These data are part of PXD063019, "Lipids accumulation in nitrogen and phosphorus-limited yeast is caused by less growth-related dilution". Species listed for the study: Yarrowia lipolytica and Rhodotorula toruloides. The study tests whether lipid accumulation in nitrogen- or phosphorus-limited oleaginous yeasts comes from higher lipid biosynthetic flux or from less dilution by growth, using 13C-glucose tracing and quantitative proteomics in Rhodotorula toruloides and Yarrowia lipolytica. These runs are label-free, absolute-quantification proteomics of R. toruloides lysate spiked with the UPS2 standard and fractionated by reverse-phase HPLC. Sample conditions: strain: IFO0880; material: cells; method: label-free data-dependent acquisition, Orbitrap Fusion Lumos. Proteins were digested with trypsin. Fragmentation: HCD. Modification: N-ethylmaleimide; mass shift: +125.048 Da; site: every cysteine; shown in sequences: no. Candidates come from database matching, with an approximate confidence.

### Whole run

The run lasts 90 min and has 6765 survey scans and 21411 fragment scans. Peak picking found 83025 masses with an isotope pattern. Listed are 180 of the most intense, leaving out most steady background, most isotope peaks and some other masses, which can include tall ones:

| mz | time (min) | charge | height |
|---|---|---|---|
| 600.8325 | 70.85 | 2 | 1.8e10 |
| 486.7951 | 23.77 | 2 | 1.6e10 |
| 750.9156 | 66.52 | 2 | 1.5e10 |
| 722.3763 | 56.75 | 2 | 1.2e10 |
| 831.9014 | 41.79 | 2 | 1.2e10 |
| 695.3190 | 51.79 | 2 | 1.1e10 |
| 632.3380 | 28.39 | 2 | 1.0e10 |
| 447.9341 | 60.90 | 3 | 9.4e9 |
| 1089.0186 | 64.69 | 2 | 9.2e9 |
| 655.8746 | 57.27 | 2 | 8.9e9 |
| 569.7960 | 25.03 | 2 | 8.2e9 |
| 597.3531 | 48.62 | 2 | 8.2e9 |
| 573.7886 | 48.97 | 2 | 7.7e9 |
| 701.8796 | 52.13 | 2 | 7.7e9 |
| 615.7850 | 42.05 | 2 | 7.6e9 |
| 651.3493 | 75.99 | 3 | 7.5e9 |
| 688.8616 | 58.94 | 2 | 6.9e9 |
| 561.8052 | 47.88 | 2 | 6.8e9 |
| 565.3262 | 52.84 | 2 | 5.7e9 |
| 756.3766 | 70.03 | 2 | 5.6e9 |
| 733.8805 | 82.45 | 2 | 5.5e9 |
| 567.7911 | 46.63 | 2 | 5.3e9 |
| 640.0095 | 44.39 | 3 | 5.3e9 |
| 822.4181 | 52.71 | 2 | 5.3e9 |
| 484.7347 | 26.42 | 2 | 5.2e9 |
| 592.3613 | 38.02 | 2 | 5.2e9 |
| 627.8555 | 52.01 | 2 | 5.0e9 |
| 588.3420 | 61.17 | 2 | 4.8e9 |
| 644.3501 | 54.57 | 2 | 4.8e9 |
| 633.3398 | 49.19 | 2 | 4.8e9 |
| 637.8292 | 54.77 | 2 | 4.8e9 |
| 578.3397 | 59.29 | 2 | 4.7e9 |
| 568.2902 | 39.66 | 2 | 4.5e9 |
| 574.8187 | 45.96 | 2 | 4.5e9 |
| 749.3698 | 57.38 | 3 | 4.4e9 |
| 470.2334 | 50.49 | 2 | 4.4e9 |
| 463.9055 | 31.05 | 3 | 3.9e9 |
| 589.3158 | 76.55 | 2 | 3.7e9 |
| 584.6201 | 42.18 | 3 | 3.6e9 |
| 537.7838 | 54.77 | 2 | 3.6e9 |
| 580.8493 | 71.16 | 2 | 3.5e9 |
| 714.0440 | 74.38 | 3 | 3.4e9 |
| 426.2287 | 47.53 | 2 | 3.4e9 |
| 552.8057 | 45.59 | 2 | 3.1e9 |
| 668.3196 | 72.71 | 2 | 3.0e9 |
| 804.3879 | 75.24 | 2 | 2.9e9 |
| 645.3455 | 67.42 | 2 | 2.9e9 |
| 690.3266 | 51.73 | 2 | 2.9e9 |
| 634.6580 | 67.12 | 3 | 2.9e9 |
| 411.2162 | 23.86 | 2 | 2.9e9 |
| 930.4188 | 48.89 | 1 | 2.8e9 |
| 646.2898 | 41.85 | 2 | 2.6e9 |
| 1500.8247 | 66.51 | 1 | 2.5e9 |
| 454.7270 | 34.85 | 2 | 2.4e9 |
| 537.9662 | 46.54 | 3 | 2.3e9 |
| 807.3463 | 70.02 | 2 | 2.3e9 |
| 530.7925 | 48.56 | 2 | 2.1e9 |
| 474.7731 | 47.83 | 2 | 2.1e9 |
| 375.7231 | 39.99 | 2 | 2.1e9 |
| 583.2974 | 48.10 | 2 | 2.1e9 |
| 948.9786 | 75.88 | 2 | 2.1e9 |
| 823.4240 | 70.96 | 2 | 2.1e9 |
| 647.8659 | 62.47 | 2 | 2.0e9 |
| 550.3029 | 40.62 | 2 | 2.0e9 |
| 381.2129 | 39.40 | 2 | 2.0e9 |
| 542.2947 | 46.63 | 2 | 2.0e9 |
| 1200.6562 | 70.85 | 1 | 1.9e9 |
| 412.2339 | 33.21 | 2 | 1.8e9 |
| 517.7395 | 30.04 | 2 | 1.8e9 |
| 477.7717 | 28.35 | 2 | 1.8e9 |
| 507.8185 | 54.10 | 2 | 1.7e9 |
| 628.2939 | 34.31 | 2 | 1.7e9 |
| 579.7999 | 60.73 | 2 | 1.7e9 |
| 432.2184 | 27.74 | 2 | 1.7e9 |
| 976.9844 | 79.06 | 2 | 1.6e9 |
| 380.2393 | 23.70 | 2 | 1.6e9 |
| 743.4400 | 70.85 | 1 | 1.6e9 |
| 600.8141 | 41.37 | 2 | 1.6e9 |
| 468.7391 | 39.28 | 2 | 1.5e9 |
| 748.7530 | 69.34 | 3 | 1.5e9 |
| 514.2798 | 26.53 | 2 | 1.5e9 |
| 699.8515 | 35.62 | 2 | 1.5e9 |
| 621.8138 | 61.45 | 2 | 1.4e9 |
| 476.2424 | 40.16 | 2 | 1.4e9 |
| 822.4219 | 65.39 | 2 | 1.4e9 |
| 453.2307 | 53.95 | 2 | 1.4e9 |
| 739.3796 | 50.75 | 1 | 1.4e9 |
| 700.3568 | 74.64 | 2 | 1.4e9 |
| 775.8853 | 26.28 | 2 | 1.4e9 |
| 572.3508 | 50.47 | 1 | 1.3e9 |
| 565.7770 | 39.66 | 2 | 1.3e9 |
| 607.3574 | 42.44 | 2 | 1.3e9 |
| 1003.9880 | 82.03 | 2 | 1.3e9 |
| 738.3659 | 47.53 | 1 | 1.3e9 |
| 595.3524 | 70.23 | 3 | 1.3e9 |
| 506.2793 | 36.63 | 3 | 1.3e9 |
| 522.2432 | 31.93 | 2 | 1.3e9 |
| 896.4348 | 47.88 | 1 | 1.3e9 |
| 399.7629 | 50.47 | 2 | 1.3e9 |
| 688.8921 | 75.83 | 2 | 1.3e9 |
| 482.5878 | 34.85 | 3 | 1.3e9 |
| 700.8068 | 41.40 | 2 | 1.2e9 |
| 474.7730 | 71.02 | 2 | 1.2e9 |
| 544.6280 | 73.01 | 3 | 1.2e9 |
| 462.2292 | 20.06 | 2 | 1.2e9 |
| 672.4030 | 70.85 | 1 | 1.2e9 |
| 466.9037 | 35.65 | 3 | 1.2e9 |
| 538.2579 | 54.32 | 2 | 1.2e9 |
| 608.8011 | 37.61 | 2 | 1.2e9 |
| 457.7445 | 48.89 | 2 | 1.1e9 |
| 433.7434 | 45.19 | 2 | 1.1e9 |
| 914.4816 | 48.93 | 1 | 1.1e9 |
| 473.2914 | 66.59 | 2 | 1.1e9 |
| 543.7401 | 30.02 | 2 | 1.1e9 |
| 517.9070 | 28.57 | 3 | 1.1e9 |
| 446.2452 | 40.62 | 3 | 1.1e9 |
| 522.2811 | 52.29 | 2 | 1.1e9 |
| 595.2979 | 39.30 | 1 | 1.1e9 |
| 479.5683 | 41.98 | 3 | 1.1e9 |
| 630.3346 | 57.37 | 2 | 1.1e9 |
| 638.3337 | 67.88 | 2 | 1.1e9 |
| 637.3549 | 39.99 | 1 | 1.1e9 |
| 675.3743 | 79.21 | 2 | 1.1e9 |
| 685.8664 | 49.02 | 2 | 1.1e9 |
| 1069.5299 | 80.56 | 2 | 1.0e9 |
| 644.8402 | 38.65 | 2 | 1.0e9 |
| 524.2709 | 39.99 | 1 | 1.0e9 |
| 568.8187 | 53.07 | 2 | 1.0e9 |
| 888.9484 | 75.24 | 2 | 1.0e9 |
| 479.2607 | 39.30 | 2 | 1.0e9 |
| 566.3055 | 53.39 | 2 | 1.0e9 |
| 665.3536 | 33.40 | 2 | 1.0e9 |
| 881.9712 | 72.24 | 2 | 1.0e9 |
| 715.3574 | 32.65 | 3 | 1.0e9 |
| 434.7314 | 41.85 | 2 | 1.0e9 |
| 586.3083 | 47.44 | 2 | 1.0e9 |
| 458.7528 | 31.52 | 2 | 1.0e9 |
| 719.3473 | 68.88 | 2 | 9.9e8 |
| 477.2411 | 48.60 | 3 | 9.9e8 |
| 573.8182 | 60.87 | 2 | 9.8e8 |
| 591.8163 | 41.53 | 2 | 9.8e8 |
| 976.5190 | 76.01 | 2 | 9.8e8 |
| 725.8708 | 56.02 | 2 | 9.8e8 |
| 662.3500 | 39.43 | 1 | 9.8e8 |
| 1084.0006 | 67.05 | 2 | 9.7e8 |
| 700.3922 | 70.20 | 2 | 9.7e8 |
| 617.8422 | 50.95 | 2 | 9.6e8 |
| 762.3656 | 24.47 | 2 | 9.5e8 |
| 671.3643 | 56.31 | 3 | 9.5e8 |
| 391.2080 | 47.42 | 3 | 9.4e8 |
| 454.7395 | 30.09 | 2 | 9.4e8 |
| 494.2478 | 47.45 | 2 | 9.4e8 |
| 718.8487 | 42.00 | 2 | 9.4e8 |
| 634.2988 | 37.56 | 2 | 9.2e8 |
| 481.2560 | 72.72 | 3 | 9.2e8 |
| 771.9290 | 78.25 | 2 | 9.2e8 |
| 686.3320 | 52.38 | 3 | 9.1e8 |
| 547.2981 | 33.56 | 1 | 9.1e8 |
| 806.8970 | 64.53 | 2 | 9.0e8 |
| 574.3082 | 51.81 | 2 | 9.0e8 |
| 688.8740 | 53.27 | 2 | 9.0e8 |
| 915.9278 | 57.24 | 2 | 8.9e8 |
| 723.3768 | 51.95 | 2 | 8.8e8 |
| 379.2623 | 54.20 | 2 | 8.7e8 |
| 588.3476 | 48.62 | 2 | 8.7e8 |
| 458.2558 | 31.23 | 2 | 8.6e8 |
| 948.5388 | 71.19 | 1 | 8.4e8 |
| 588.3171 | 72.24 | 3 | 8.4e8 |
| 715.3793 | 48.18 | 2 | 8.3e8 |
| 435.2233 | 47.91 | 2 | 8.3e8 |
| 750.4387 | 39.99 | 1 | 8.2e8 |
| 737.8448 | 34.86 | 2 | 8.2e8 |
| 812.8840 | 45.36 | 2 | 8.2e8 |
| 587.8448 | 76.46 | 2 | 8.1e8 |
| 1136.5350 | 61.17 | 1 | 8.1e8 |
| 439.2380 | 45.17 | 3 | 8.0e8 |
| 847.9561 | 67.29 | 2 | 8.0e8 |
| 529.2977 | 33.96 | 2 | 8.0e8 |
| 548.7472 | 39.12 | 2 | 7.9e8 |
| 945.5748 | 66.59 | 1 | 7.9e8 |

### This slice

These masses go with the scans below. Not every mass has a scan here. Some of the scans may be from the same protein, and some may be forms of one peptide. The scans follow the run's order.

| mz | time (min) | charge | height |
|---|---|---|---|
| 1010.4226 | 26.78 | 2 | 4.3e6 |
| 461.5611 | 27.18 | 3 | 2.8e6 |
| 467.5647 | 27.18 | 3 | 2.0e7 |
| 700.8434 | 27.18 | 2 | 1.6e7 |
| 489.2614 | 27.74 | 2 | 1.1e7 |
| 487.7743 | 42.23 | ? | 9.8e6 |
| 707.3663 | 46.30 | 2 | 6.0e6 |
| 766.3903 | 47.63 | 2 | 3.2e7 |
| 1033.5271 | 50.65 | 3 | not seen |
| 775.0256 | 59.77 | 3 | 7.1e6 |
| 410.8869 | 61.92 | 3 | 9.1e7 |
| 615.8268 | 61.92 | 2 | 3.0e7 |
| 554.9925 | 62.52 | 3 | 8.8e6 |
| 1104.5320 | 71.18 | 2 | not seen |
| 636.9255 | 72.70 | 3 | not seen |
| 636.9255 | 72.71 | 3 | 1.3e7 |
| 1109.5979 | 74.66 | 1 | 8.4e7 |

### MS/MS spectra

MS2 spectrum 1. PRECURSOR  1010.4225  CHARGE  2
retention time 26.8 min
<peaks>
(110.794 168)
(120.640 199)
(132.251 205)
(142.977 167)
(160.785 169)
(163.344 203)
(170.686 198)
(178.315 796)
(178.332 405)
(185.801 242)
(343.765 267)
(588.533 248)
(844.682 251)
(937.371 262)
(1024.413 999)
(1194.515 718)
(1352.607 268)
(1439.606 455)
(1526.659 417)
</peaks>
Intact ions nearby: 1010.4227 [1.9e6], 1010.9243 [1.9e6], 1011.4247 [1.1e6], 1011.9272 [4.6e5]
Shortlist: {"SMSTSSSGTGISSSSDADEAR": "probable, 90%"}
Peaks accounted for: 937.371 [y9] | 1024.413 [y10] | 1194.515 [y12] | 1352.607 [y14] | 1439.606 [y15] | 1526.659 [y16]

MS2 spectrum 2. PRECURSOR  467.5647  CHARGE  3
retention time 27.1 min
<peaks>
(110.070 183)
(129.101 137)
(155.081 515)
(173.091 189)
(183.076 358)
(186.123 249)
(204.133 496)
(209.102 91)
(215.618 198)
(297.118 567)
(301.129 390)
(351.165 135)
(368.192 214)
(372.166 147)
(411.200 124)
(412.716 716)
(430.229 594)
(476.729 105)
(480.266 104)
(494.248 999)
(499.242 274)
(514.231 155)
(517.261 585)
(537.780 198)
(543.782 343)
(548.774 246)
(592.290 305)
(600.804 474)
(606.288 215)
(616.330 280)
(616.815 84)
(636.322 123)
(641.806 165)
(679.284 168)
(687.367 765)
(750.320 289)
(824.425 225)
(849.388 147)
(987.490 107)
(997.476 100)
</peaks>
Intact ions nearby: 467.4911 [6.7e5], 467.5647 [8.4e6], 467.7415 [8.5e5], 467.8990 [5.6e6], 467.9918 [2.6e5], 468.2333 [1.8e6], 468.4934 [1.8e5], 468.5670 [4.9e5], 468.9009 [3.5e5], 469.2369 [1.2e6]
Shortlist: {"EANVYHAVSPEGK": "secure, 99%"}
Peaks accounted for: 110.070 [H immonium] | 129.101 [y1-18] | 173.091 [a2] | 183.076 [b2-18] | 186.123 [y2-18] | 204.133 [y2] | 209.102 [internal HA] | 215.618 [y4^2+] | 297.118 [b3-18] | 301.129 [internal YH] | 372.166 [internal YHA] | 412.716 [y8^2+] | 430.229 [y4] | 494.248 [y9^2+] | 517.261 [y5] | 543.782 [y10^2+] | 592.290 [y11-17^2+] | 600.804 [y11^2+] | 616.330 [y6] | 636.322 [y12^2+] | 687.367 [y7] | 824.425 [y8] | 987.490 [y9]

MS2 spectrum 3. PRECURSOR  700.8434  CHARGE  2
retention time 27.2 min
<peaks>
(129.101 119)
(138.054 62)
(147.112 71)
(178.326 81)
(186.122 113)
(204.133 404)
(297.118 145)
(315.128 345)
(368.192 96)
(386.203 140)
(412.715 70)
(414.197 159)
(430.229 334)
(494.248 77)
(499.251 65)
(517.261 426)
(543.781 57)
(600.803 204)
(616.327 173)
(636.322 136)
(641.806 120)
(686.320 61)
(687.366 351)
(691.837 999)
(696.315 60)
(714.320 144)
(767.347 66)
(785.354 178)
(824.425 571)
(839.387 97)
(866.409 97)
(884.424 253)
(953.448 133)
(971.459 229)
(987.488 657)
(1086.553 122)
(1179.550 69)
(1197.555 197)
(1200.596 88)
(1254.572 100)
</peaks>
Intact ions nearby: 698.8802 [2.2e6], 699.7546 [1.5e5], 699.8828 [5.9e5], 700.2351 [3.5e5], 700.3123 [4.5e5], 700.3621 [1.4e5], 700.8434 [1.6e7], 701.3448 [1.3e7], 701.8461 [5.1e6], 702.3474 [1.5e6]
The same neutral mass as scan 2, at another charge and at about the same time. Recurring here: scan 2's y7, y8, y8^2+, y9, y9^2+, y10^2+, y11^2+ and y12^2+.
Shortlist: {"EANVYHAVSPEGK": "secure, 99%"}
Peaks accounted for: 129.101 [y1-18] | 147.112 [y1] | 186.122 [y2-18] | 204.133 [y2] | 297.118 [b3-18] | 315.128 [b3] | 386.203 [a4] | 412.715 [y8^2+] | 414.197 [b4] | 430.229 [y4] | 494.248 [y9^2+] | 499.251 [y5-18] | 517.261 [y5] | 543.781 [y10^2+] | 600.803 [y11^2+] | 616.327 [y6] | 636.322 [y12^2+] | 686.320 [a6] | 687.366 [y7] | 691.837 [precursor-18^2+] | 696.315 [b6-18] | 714.320 [b6] | 767.347 [b7-18] | 785.354 [b7] | 824.425 [y8] | 866.409 [b8-18] | 884.424 [b8] | 953.448 [b9-18] | 971.459 [b9] | 987.488 [y9] | 1086.553 [y10] | 1179.550 [b11-18] | 1197.555 [b11] | 1200.596 [y11] | 1254.572 [b12]

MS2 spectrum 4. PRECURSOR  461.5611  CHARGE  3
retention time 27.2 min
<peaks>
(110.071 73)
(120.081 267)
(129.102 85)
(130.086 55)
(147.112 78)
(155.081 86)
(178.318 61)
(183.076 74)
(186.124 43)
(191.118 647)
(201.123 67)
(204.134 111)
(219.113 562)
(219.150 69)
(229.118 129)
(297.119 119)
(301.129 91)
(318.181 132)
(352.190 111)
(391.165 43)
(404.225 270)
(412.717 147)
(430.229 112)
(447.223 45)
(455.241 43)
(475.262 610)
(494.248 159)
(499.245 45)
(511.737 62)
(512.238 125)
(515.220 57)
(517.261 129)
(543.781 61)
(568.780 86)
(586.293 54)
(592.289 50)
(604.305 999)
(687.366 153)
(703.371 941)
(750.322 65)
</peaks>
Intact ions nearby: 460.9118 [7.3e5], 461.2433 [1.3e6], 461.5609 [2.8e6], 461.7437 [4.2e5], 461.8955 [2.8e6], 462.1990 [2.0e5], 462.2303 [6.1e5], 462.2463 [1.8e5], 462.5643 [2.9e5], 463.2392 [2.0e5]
Compared with scan 3, the neutral mass is about 18.01 Da lighter. Recurring here: scan 3's y1, y2, y4, y5, y7, y8^2+, y9^2+ and y10^2+. Moved by the same mass: that scan's b3 to 297.119.
Shortlist: {"(pyro)-EANVYHAVSPEGK": "favoured, 75%"}
Peaks accounted for: 110.071 [H immonium] | 129.102 [y1-18] | 130.086 [y1-17] | 147.112 [y1] | 155.081 [a2] | 183.076 [b2] | 186.124 [y2-18] | 204.134 [y2] | 297.119 [b3] | 412.717 [y8^2+] | 430.229 [y4] | 494.248 [y9^2+] | 517.261 [y5] | 543.781 [y10^2+] | 592.289 [y11-17^2+] | 687.366 [y7] | 750.322 [b7-17]

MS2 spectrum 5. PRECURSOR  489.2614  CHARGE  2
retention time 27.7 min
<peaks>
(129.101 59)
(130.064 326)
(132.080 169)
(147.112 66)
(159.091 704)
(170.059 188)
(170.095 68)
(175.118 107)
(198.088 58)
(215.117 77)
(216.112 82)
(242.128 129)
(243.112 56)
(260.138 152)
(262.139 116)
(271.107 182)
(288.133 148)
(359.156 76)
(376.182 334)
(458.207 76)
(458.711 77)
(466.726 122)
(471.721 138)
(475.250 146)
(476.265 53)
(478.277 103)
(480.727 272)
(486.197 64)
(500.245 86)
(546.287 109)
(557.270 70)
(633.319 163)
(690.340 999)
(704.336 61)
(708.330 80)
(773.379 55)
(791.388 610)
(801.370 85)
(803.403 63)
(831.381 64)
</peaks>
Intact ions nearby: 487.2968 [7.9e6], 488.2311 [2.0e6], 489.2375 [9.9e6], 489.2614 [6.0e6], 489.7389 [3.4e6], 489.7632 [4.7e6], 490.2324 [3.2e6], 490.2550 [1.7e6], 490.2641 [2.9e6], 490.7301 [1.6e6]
Shortlist: {"LRDDGFVR": "probable, 90%"}
Peaks accounted for: 175.118 [y1] | 478.277 [y4] | 500.245 [b4] | 557.270 [b5] | 704.336 [b6] | 708.330 [y6] | 803.403 [b7]

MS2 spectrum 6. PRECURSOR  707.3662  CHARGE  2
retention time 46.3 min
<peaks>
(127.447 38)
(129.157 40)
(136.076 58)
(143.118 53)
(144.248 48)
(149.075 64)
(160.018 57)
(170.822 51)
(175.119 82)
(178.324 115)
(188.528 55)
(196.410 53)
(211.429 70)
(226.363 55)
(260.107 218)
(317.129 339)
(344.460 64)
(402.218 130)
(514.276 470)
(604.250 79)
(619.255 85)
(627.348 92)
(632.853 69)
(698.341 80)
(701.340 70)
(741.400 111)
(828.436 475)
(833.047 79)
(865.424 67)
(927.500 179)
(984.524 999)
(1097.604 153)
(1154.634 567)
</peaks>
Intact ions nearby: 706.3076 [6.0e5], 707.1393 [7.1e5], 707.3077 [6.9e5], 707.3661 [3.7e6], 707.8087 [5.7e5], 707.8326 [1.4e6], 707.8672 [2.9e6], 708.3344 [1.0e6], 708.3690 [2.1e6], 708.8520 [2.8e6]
Shortlist: {"MQGIGVSNLPNQR": "secure, 99%"}
Peaks accounted for: 175.119 [y1] | 260.107 [b2] | 317.129 [b3] | 514.276 [y4] | 627.348 [y5] | 632.853 [y12-18^2+] | 741.400 [y6] | 828.436 [y7] | 927.500 [y8] | 984.524 [y9] | 1097.604 [y10] | 1154.634 [y11]

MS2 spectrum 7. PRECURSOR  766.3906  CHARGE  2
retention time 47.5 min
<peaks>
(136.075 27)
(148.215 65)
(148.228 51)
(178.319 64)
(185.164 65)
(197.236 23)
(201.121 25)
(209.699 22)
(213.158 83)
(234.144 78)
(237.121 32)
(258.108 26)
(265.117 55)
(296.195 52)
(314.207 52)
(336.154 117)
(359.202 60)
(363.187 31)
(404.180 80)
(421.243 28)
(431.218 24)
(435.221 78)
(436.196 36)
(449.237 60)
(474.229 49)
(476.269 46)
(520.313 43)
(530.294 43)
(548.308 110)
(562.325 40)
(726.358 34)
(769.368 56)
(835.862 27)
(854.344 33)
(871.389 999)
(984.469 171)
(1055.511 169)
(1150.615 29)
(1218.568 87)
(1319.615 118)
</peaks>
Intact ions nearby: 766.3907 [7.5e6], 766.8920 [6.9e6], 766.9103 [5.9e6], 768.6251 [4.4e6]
Shortlist: {"IVTYAIPANDDSPR": "secure, 99%"}
Peaks accounted for: 136.075 [Y immonium] | 185.164 [a2] | 201.121 [internal VT] | 213.158 [b2] | 237.121 [internal TY-28] | 265.117 [internal TY] | 296.195 [b3-18] | 314.207 [b3] | 336.154 [internal TYA] | 359.202 [y3] | 435.221 [internal VTYA] | 436.196 [y8^2+] | 449.237 [internal TYAI] | 474.229 [y4] | 520.313 [a5] | 530.294 [b5-18] | 548.308 [b5] | 871.389 [y8] | 984.469 [y9] | 1055.511 [y10] | 1218.568 [y11] | 1319.615 [y12]

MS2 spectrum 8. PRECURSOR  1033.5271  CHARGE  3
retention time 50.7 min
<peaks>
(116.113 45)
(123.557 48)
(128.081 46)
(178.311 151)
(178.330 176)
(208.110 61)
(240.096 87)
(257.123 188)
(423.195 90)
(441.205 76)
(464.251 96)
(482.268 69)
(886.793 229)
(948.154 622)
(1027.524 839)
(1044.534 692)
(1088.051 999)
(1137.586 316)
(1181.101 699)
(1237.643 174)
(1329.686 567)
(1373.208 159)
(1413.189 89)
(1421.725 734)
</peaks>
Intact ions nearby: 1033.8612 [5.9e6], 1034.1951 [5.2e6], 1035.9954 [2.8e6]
Shortlist: {"QQPSPSLSVSPSPTVASASSSRPSSTASLAAR": "probable, 90%"}
Peaks accounted for: 240.096 [b2-17] | 257.123 [b2] | 423.195 [b4-18] | 441.205 [b4] | 948.154 [y30^3+] | 1027.524 [precursor-18^3+] | 1044.534 [y22^2+] | 1088.051 [y23^2+] | 1137.586 [y24^2+] | 1181.101 [y25^2+] | 1237.643 [y26^2+] | 1329.686 [y28^2+] | 1373.208 [y29^2+] | 1421.725 [y30^2+]

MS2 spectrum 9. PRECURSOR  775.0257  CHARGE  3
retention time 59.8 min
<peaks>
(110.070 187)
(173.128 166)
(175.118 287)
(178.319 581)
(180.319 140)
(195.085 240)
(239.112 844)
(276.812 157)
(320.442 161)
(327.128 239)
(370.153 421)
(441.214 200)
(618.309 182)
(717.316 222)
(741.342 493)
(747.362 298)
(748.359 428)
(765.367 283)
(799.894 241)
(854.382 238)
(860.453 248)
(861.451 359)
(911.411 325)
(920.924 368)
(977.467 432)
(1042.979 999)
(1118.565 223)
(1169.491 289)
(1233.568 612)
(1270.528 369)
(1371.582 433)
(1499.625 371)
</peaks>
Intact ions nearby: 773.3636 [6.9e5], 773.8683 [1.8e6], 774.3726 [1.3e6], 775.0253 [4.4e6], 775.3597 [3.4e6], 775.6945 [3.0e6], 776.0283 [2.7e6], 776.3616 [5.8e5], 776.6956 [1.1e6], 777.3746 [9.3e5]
Shortlist: {"THMLDLIQTTEEGHYESYR": "secure, 99%"}
Peaks accounted for: 110.070 [H immonium] | 175.118 [y1] | 195.085 [internal GH] | 239.112 [b2] | 370.153 [b3] | 717.316 [y5] | 741.342 [y18^3+] | 854.382 [y6] | 911.411 [y7] | 920.924 [y15^2+] | 977.467 [y16^2+] | 1042.979 [y17^2+] | 1169.491 [y9] | 1270.528 [y10] | 1371.582 [y11] | 1499.625 [y12]

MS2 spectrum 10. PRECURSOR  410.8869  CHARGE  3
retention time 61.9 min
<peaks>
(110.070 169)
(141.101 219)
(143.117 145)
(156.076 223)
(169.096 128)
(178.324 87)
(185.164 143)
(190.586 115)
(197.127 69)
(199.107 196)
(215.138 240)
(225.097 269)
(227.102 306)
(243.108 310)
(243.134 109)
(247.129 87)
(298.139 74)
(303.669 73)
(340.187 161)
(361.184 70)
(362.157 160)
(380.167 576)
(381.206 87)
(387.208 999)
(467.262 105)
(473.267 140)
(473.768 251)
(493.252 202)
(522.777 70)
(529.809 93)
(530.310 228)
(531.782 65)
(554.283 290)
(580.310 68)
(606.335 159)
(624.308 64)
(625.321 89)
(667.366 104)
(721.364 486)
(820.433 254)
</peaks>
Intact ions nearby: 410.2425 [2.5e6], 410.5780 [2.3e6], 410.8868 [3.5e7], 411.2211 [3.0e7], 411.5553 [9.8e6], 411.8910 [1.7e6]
Shortlist: {"APELVDLIHSH": "secure, 99%"}
Peaks accounted for: 110.070 [H immonium] | 141.101 [a2] | 156.076 [y1] | 169.096 [b2] | 190.586 [y3^2+] | 199.107 [internal PE-28] | 215.138 [internal EL-28] | 225.097 [y2-18] | 227.102 [internal PE] | 243.108 [y2] | 243.134 [internal EL] | 247.129 [y4^2+] | 298.139 [b3] | 303.669 [y5^2+] | 340.187 [internal PEL] | 361.184 [y6^2+] | 362.157 [y3-18] | 380.167 [y3] | 387.208 [y10^3+] | 467.262 [y8^2+] | 493.252 [y4] | 522.777 [y9-18^2+] | 531.782 [y9^2+] | 554.283 [internal PELVD] | 580.310 [y10^2+] | 606.335 [y5] | 625.321 [b6] | 667.366 [internal PELVDL] | 721.364 [y6] | 820.433 [y7]

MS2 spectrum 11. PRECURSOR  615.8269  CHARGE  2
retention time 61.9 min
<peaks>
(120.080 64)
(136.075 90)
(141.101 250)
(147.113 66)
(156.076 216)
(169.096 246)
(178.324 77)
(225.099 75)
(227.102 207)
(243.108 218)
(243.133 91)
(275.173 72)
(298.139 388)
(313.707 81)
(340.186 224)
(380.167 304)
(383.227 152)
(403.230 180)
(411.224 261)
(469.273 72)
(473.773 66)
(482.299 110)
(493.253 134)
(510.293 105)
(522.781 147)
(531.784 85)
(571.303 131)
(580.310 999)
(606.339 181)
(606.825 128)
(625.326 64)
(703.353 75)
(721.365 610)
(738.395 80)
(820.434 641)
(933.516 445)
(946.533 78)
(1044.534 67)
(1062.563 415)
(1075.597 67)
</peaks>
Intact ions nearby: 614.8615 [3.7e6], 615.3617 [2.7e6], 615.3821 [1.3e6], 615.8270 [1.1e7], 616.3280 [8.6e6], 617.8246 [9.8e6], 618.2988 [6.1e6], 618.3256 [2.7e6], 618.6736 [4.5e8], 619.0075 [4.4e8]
The same neutral mass as scan 10, at another charge and at about the same time. Recurring here: that scan's y2, y3, y4, y5, y6, y7, y9^2+ and y10^2+.
Shortlist: {"APELVDLIHSH": "secure, 99%"}
Peaks accounted for: 141.101 [a2] | 156.076 [y1] | 169.096 [b2] | 225.099 [y2-18] | 227.102 [internal PE] | 243.108 [y2] | 243.133 [internal EL] | 298.139 [b3] | 340.186 [internal PEL] | 380.167 [y3] | 383.227 [a4] | 411.224 [b4] | 482.299 [a5] | 493.253 [y4] | 510.293 [b5] | 522.781 [y9-18^2+] | 531.784 [y9^2+] | 571.303 [y10-18^2+] | 580.310 [y10^2+] | 606.339 [y5] | 606.825 [precursor-18^2+] | 625.326 [b6] | 703.353 [y6-18] | 721.365 [y6] | 738.395 [b7] | 820.434 [y7] | 933.516 [y8] | 1044.534 [y9-18] | 1062.563 [y9] | 1075.597 [b10]

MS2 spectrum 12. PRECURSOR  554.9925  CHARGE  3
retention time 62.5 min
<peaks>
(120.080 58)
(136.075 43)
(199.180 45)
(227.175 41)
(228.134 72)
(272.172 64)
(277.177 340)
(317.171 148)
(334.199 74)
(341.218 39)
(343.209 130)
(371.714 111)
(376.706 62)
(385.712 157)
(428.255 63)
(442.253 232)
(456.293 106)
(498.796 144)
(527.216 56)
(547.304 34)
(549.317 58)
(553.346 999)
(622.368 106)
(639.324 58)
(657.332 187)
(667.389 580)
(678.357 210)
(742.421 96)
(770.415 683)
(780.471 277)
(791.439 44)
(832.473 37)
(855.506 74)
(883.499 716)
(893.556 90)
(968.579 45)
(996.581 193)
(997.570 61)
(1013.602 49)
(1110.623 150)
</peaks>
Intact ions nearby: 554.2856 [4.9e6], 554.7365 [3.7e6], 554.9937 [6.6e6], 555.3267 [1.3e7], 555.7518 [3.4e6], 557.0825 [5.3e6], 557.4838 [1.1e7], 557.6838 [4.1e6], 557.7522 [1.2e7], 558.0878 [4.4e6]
Shortlist: {"TARPGSSILLNPLAPR": "secure, 99%"}
Peaks accounted for: 199.180 [internal IL-28] | 227.175 [internal IL] | 228.134 [internal LN] | 272.172 [y2] | 277.177 [y5^2+] | 334.199 [y6^2+] | 341.218 [internal LLN] | 343.209 [y3] | 376.706 [b8-18^2+] | 385.712 [b8^2+] | 442.253 [b9^2+] | 456.293 [y4] | 498.796 [b10^2+] | 547.304 [b11-17^2+] | 549.317 [precursor-17^3+] | 553.346 [y5] | 639.324 [b7-18] | 657.332 [b7] | 667.389 [y6] | 742.421 [a8] | 770.415 [b8] | 780.471 [y7] | 855.506 [a9] | 883.499 [b9] | 893.556 [y8] | 996.581 [b10] | 1110.623 [b11]

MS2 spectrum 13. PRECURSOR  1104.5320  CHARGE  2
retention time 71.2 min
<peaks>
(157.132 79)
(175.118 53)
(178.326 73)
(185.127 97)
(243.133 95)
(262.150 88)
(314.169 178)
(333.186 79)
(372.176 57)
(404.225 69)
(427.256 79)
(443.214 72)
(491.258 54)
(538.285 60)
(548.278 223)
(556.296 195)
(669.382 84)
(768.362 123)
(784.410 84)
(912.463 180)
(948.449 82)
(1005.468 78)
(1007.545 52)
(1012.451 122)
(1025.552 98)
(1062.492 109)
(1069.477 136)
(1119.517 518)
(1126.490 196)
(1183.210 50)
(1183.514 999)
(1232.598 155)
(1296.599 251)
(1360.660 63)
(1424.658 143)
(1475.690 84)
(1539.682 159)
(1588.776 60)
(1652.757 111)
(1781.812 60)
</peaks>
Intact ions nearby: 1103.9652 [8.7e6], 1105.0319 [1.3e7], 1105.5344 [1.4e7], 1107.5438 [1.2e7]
Shortlist: {"ALELELDQIGGGPM(ox)GYGSAASR": "secure, 99%"}
Peaks accounted for: 157.132 [a2] | 175.118 [y1] | 185.127 [b2] | 243.133 [internal LE] | 262.150 [y2] | 314.169 [b3] | 333.186 [y3] | 372.176 [internal ELE] | 404.225 [y4] | 427.256 [b4] | 491.258 [y5] | 538.285 [b5-18] | 548.278 [y6] | 556.296 [b5] | 669.382 [b6] | 768.362 [y8] | 784.410 [b7] | 912.463 [b8] | 948.449 [y10-64] | 1005.468 [y11-64] | 1007.545 [b9-18] | 1012.451 [y10] | 1025.552 [b9] | 1062.492 [y12-64] | 1069.477 [y11] | 1119.517 [y13-64] | 1126.490 [y12] | 1183.514 [y13] | 1232.598 [y14-64] | 1296.599 [y14] | 1360.660 [y15-64] | 1424.658 [y15] | 1475.690 [y16-64] | 1539.682 [y16] | 1588.776 [y17-64] | 1652.757 [y17] | 1781.812 [y18]

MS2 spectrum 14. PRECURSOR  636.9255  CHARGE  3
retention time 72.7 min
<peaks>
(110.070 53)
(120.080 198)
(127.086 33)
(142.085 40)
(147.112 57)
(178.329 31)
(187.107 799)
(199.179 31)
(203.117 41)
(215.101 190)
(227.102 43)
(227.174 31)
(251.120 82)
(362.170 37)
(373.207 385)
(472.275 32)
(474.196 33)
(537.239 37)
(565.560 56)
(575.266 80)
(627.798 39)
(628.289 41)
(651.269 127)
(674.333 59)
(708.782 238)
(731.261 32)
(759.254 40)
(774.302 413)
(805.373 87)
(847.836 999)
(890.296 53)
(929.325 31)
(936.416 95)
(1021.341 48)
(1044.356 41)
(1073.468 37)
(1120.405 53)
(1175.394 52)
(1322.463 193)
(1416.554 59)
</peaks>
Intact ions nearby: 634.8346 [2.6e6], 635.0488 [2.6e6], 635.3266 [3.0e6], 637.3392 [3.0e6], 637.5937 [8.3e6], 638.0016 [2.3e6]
Shortlist: {"DVFMDCHMMVSDPEK": "secure, 99%"}
Peaks accounted for: 110.070 [H immonium] | 120.080 [F immonium] | 147.112 [y1] | 187.107 [y3^2+] | 215.101 [b2] | 227.102 [internal PE] | 362.170 [b3] | 373.207 [y3] | 537.239 [y9^2+] | 565.560 [y13^3+] | 575.266 [y5] | 651.269 [y10^2+] | 674.333 [y6] | 708.782 [y11^2+] | 774.302 [y12^2+] | 805.373 [y7] | 847.836 [y13^2+] | 936.416 [y8] | 1073.468 [y9] | 1416.554 [y11]

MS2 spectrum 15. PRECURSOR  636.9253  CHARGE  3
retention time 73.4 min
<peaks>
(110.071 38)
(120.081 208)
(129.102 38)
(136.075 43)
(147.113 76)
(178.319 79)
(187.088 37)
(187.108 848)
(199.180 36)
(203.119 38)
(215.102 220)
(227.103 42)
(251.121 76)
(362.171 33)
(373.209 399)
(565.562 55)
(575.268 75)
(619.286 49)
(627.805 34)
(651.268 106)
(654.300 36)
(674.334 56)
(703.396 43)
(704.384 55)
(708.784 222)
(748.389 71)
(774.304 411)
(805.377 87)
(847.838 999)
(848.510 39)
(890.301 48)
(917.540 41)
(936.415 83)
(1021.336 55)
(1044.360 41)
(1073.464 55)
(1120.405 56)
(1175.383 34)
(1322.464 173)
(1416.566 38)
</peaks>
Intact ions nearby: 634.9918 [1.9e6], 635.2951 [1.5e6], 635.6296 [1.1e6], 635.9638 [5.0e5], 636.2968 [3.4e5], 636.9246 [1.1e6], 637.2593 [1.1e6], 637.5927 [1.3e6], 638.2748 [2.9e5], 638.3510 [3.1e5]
The same precursor as scan 14. Shared peaks include scan 14's y8, y9, y10^2+, y11, y11^2+, y12^2+, y13^2+ and y13^3+.
Shortlist: {"DVFMDCHMMVSDPEK": "secure, 99%"}
Peaks accounted for: 110.071 [H immonium] | 120.081 [F immonium] | 129.102 [y1-18] | 147.113 [y1] | 187.108 [y3^2+] | 215.102 [b2] | 227.103 [internal PE] | 362.171 [b3] | 373.209 [y3] | 565.562 [y13^3+] | 575.268 [y5] | 651.268 [y10^2+] | 674.334 [y6] | 708.784 [y11^2+] | 774.304 [y12^2+] | 805.377 [y7] | 847.838 [y13^2+] | 936.415 [y8] | 1073.464 [y9] | 1416.566 [y11]

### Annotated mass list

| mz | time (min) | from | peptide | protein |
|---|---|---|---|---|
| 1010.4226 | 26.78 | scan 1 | SMSTSSSGTGISSSSDADEAR | Uncharacterized protein (A0A0K3CEJ2) |
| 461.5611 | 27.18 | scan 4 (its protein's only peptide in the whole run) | (pyro)-EANVYHAVSPEGK (uncertain) | Serine/threonine-protein kinase RIO1 (A0A0K3CM95), if the peptide is right (rests on one peptide) |
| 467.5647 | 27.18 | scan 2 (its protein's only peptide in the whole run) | EANVYHAVSPEGK | Serine/threonine-protein kinase RIO1 (A0A0K3CM95) (rests on one peptide) |
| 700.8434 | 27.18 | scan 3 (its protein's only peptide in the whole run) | EANVYHAVSPEGK | Serine/threonine-protein kinase RIO1 (A0A0K3CM95) (rests on one peptide) |
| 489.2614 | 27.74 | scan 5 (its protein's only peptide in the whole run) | LRDDGFVR | 2'-phosphotransferase (A0A0K3C8H9) (rests on one peptide) |
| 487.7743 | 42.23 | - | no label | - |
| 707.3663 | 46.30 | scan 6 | MQGIGVSNLPNQR | RHTO0S24e01178g1_1 (A0A061BML1) |
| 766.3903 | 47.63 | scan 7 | IVTYAIPANDDSPR | Ribosomal protein S2, flavodoxin-like domain-containing protein (A0A2T0AFW5) |
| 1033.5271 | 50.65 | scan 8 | QQPSPSLSVSPSPTVASASSSRPSSTASLAAR | BY PROTMAP: gi|647401368|emb|CDR47556.1| RHTO0S14e05204g1_1 [Rhodosporidium toruloides] (A0A0K3C9Y5) |
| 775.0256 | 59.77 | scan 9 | THMLDLIQTTEEGHYESYR | RHTO0S24e01178g1_1 (A0A061BML1) |
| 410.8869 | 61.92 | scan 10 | APELVDLIHSH | Ribulose-phosphate 3-epimerase (A0A0K3CK46) |
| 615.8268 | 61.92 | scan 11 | APELVDLIHSH | Ribulose-phosphate 3-epimerase (A0A0K3CK46) |
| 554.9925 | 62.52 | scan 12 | TARPGSSILLNPLAPR | Uncharacterized protein (A0A0K3CEJ2) |
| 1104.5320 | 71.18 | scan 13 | ALELELDQIGGGPM(ox)GYGSAASR | RHTO0S24e01178g1_1 (A0A061BML1) |
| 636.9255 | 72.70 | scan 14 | DVFMDCHMMVSDPEK | Ribulose-phosphate 3-epimerase (A0A0K3CK46) |
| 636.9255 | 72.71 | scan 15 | DVFMDCHMMVSDPEK | Ribulose-phosphate 3-epimerase (A0A0K3CK46) |
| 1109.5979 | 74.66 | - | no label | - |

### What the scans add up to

- Scans 1 and 12: 2 peptides of Uncharacterized protein (FGENESH: predicted gene_7.385, A0A0K3CEJ2). These scans cover residues 50-65 and 309-329 of its 444 residues.
- Scans 6, 9 and 13: 3 peptides of RHTO0S24e01178g1_1 (RHTO0S_24e01178g, A0A061BML1). These scans cover residues 1-13, 269-287 and 358-379 of its 385 residues.
- Scans 10, 11, 14 and 15: 2 peptides of Ribulose-phosphate 3-epimerase (FGENESH: predicted gene_8.496, A0A0K3CK46). These scans cover residues 66-80 and 106-116 of its 239 residues.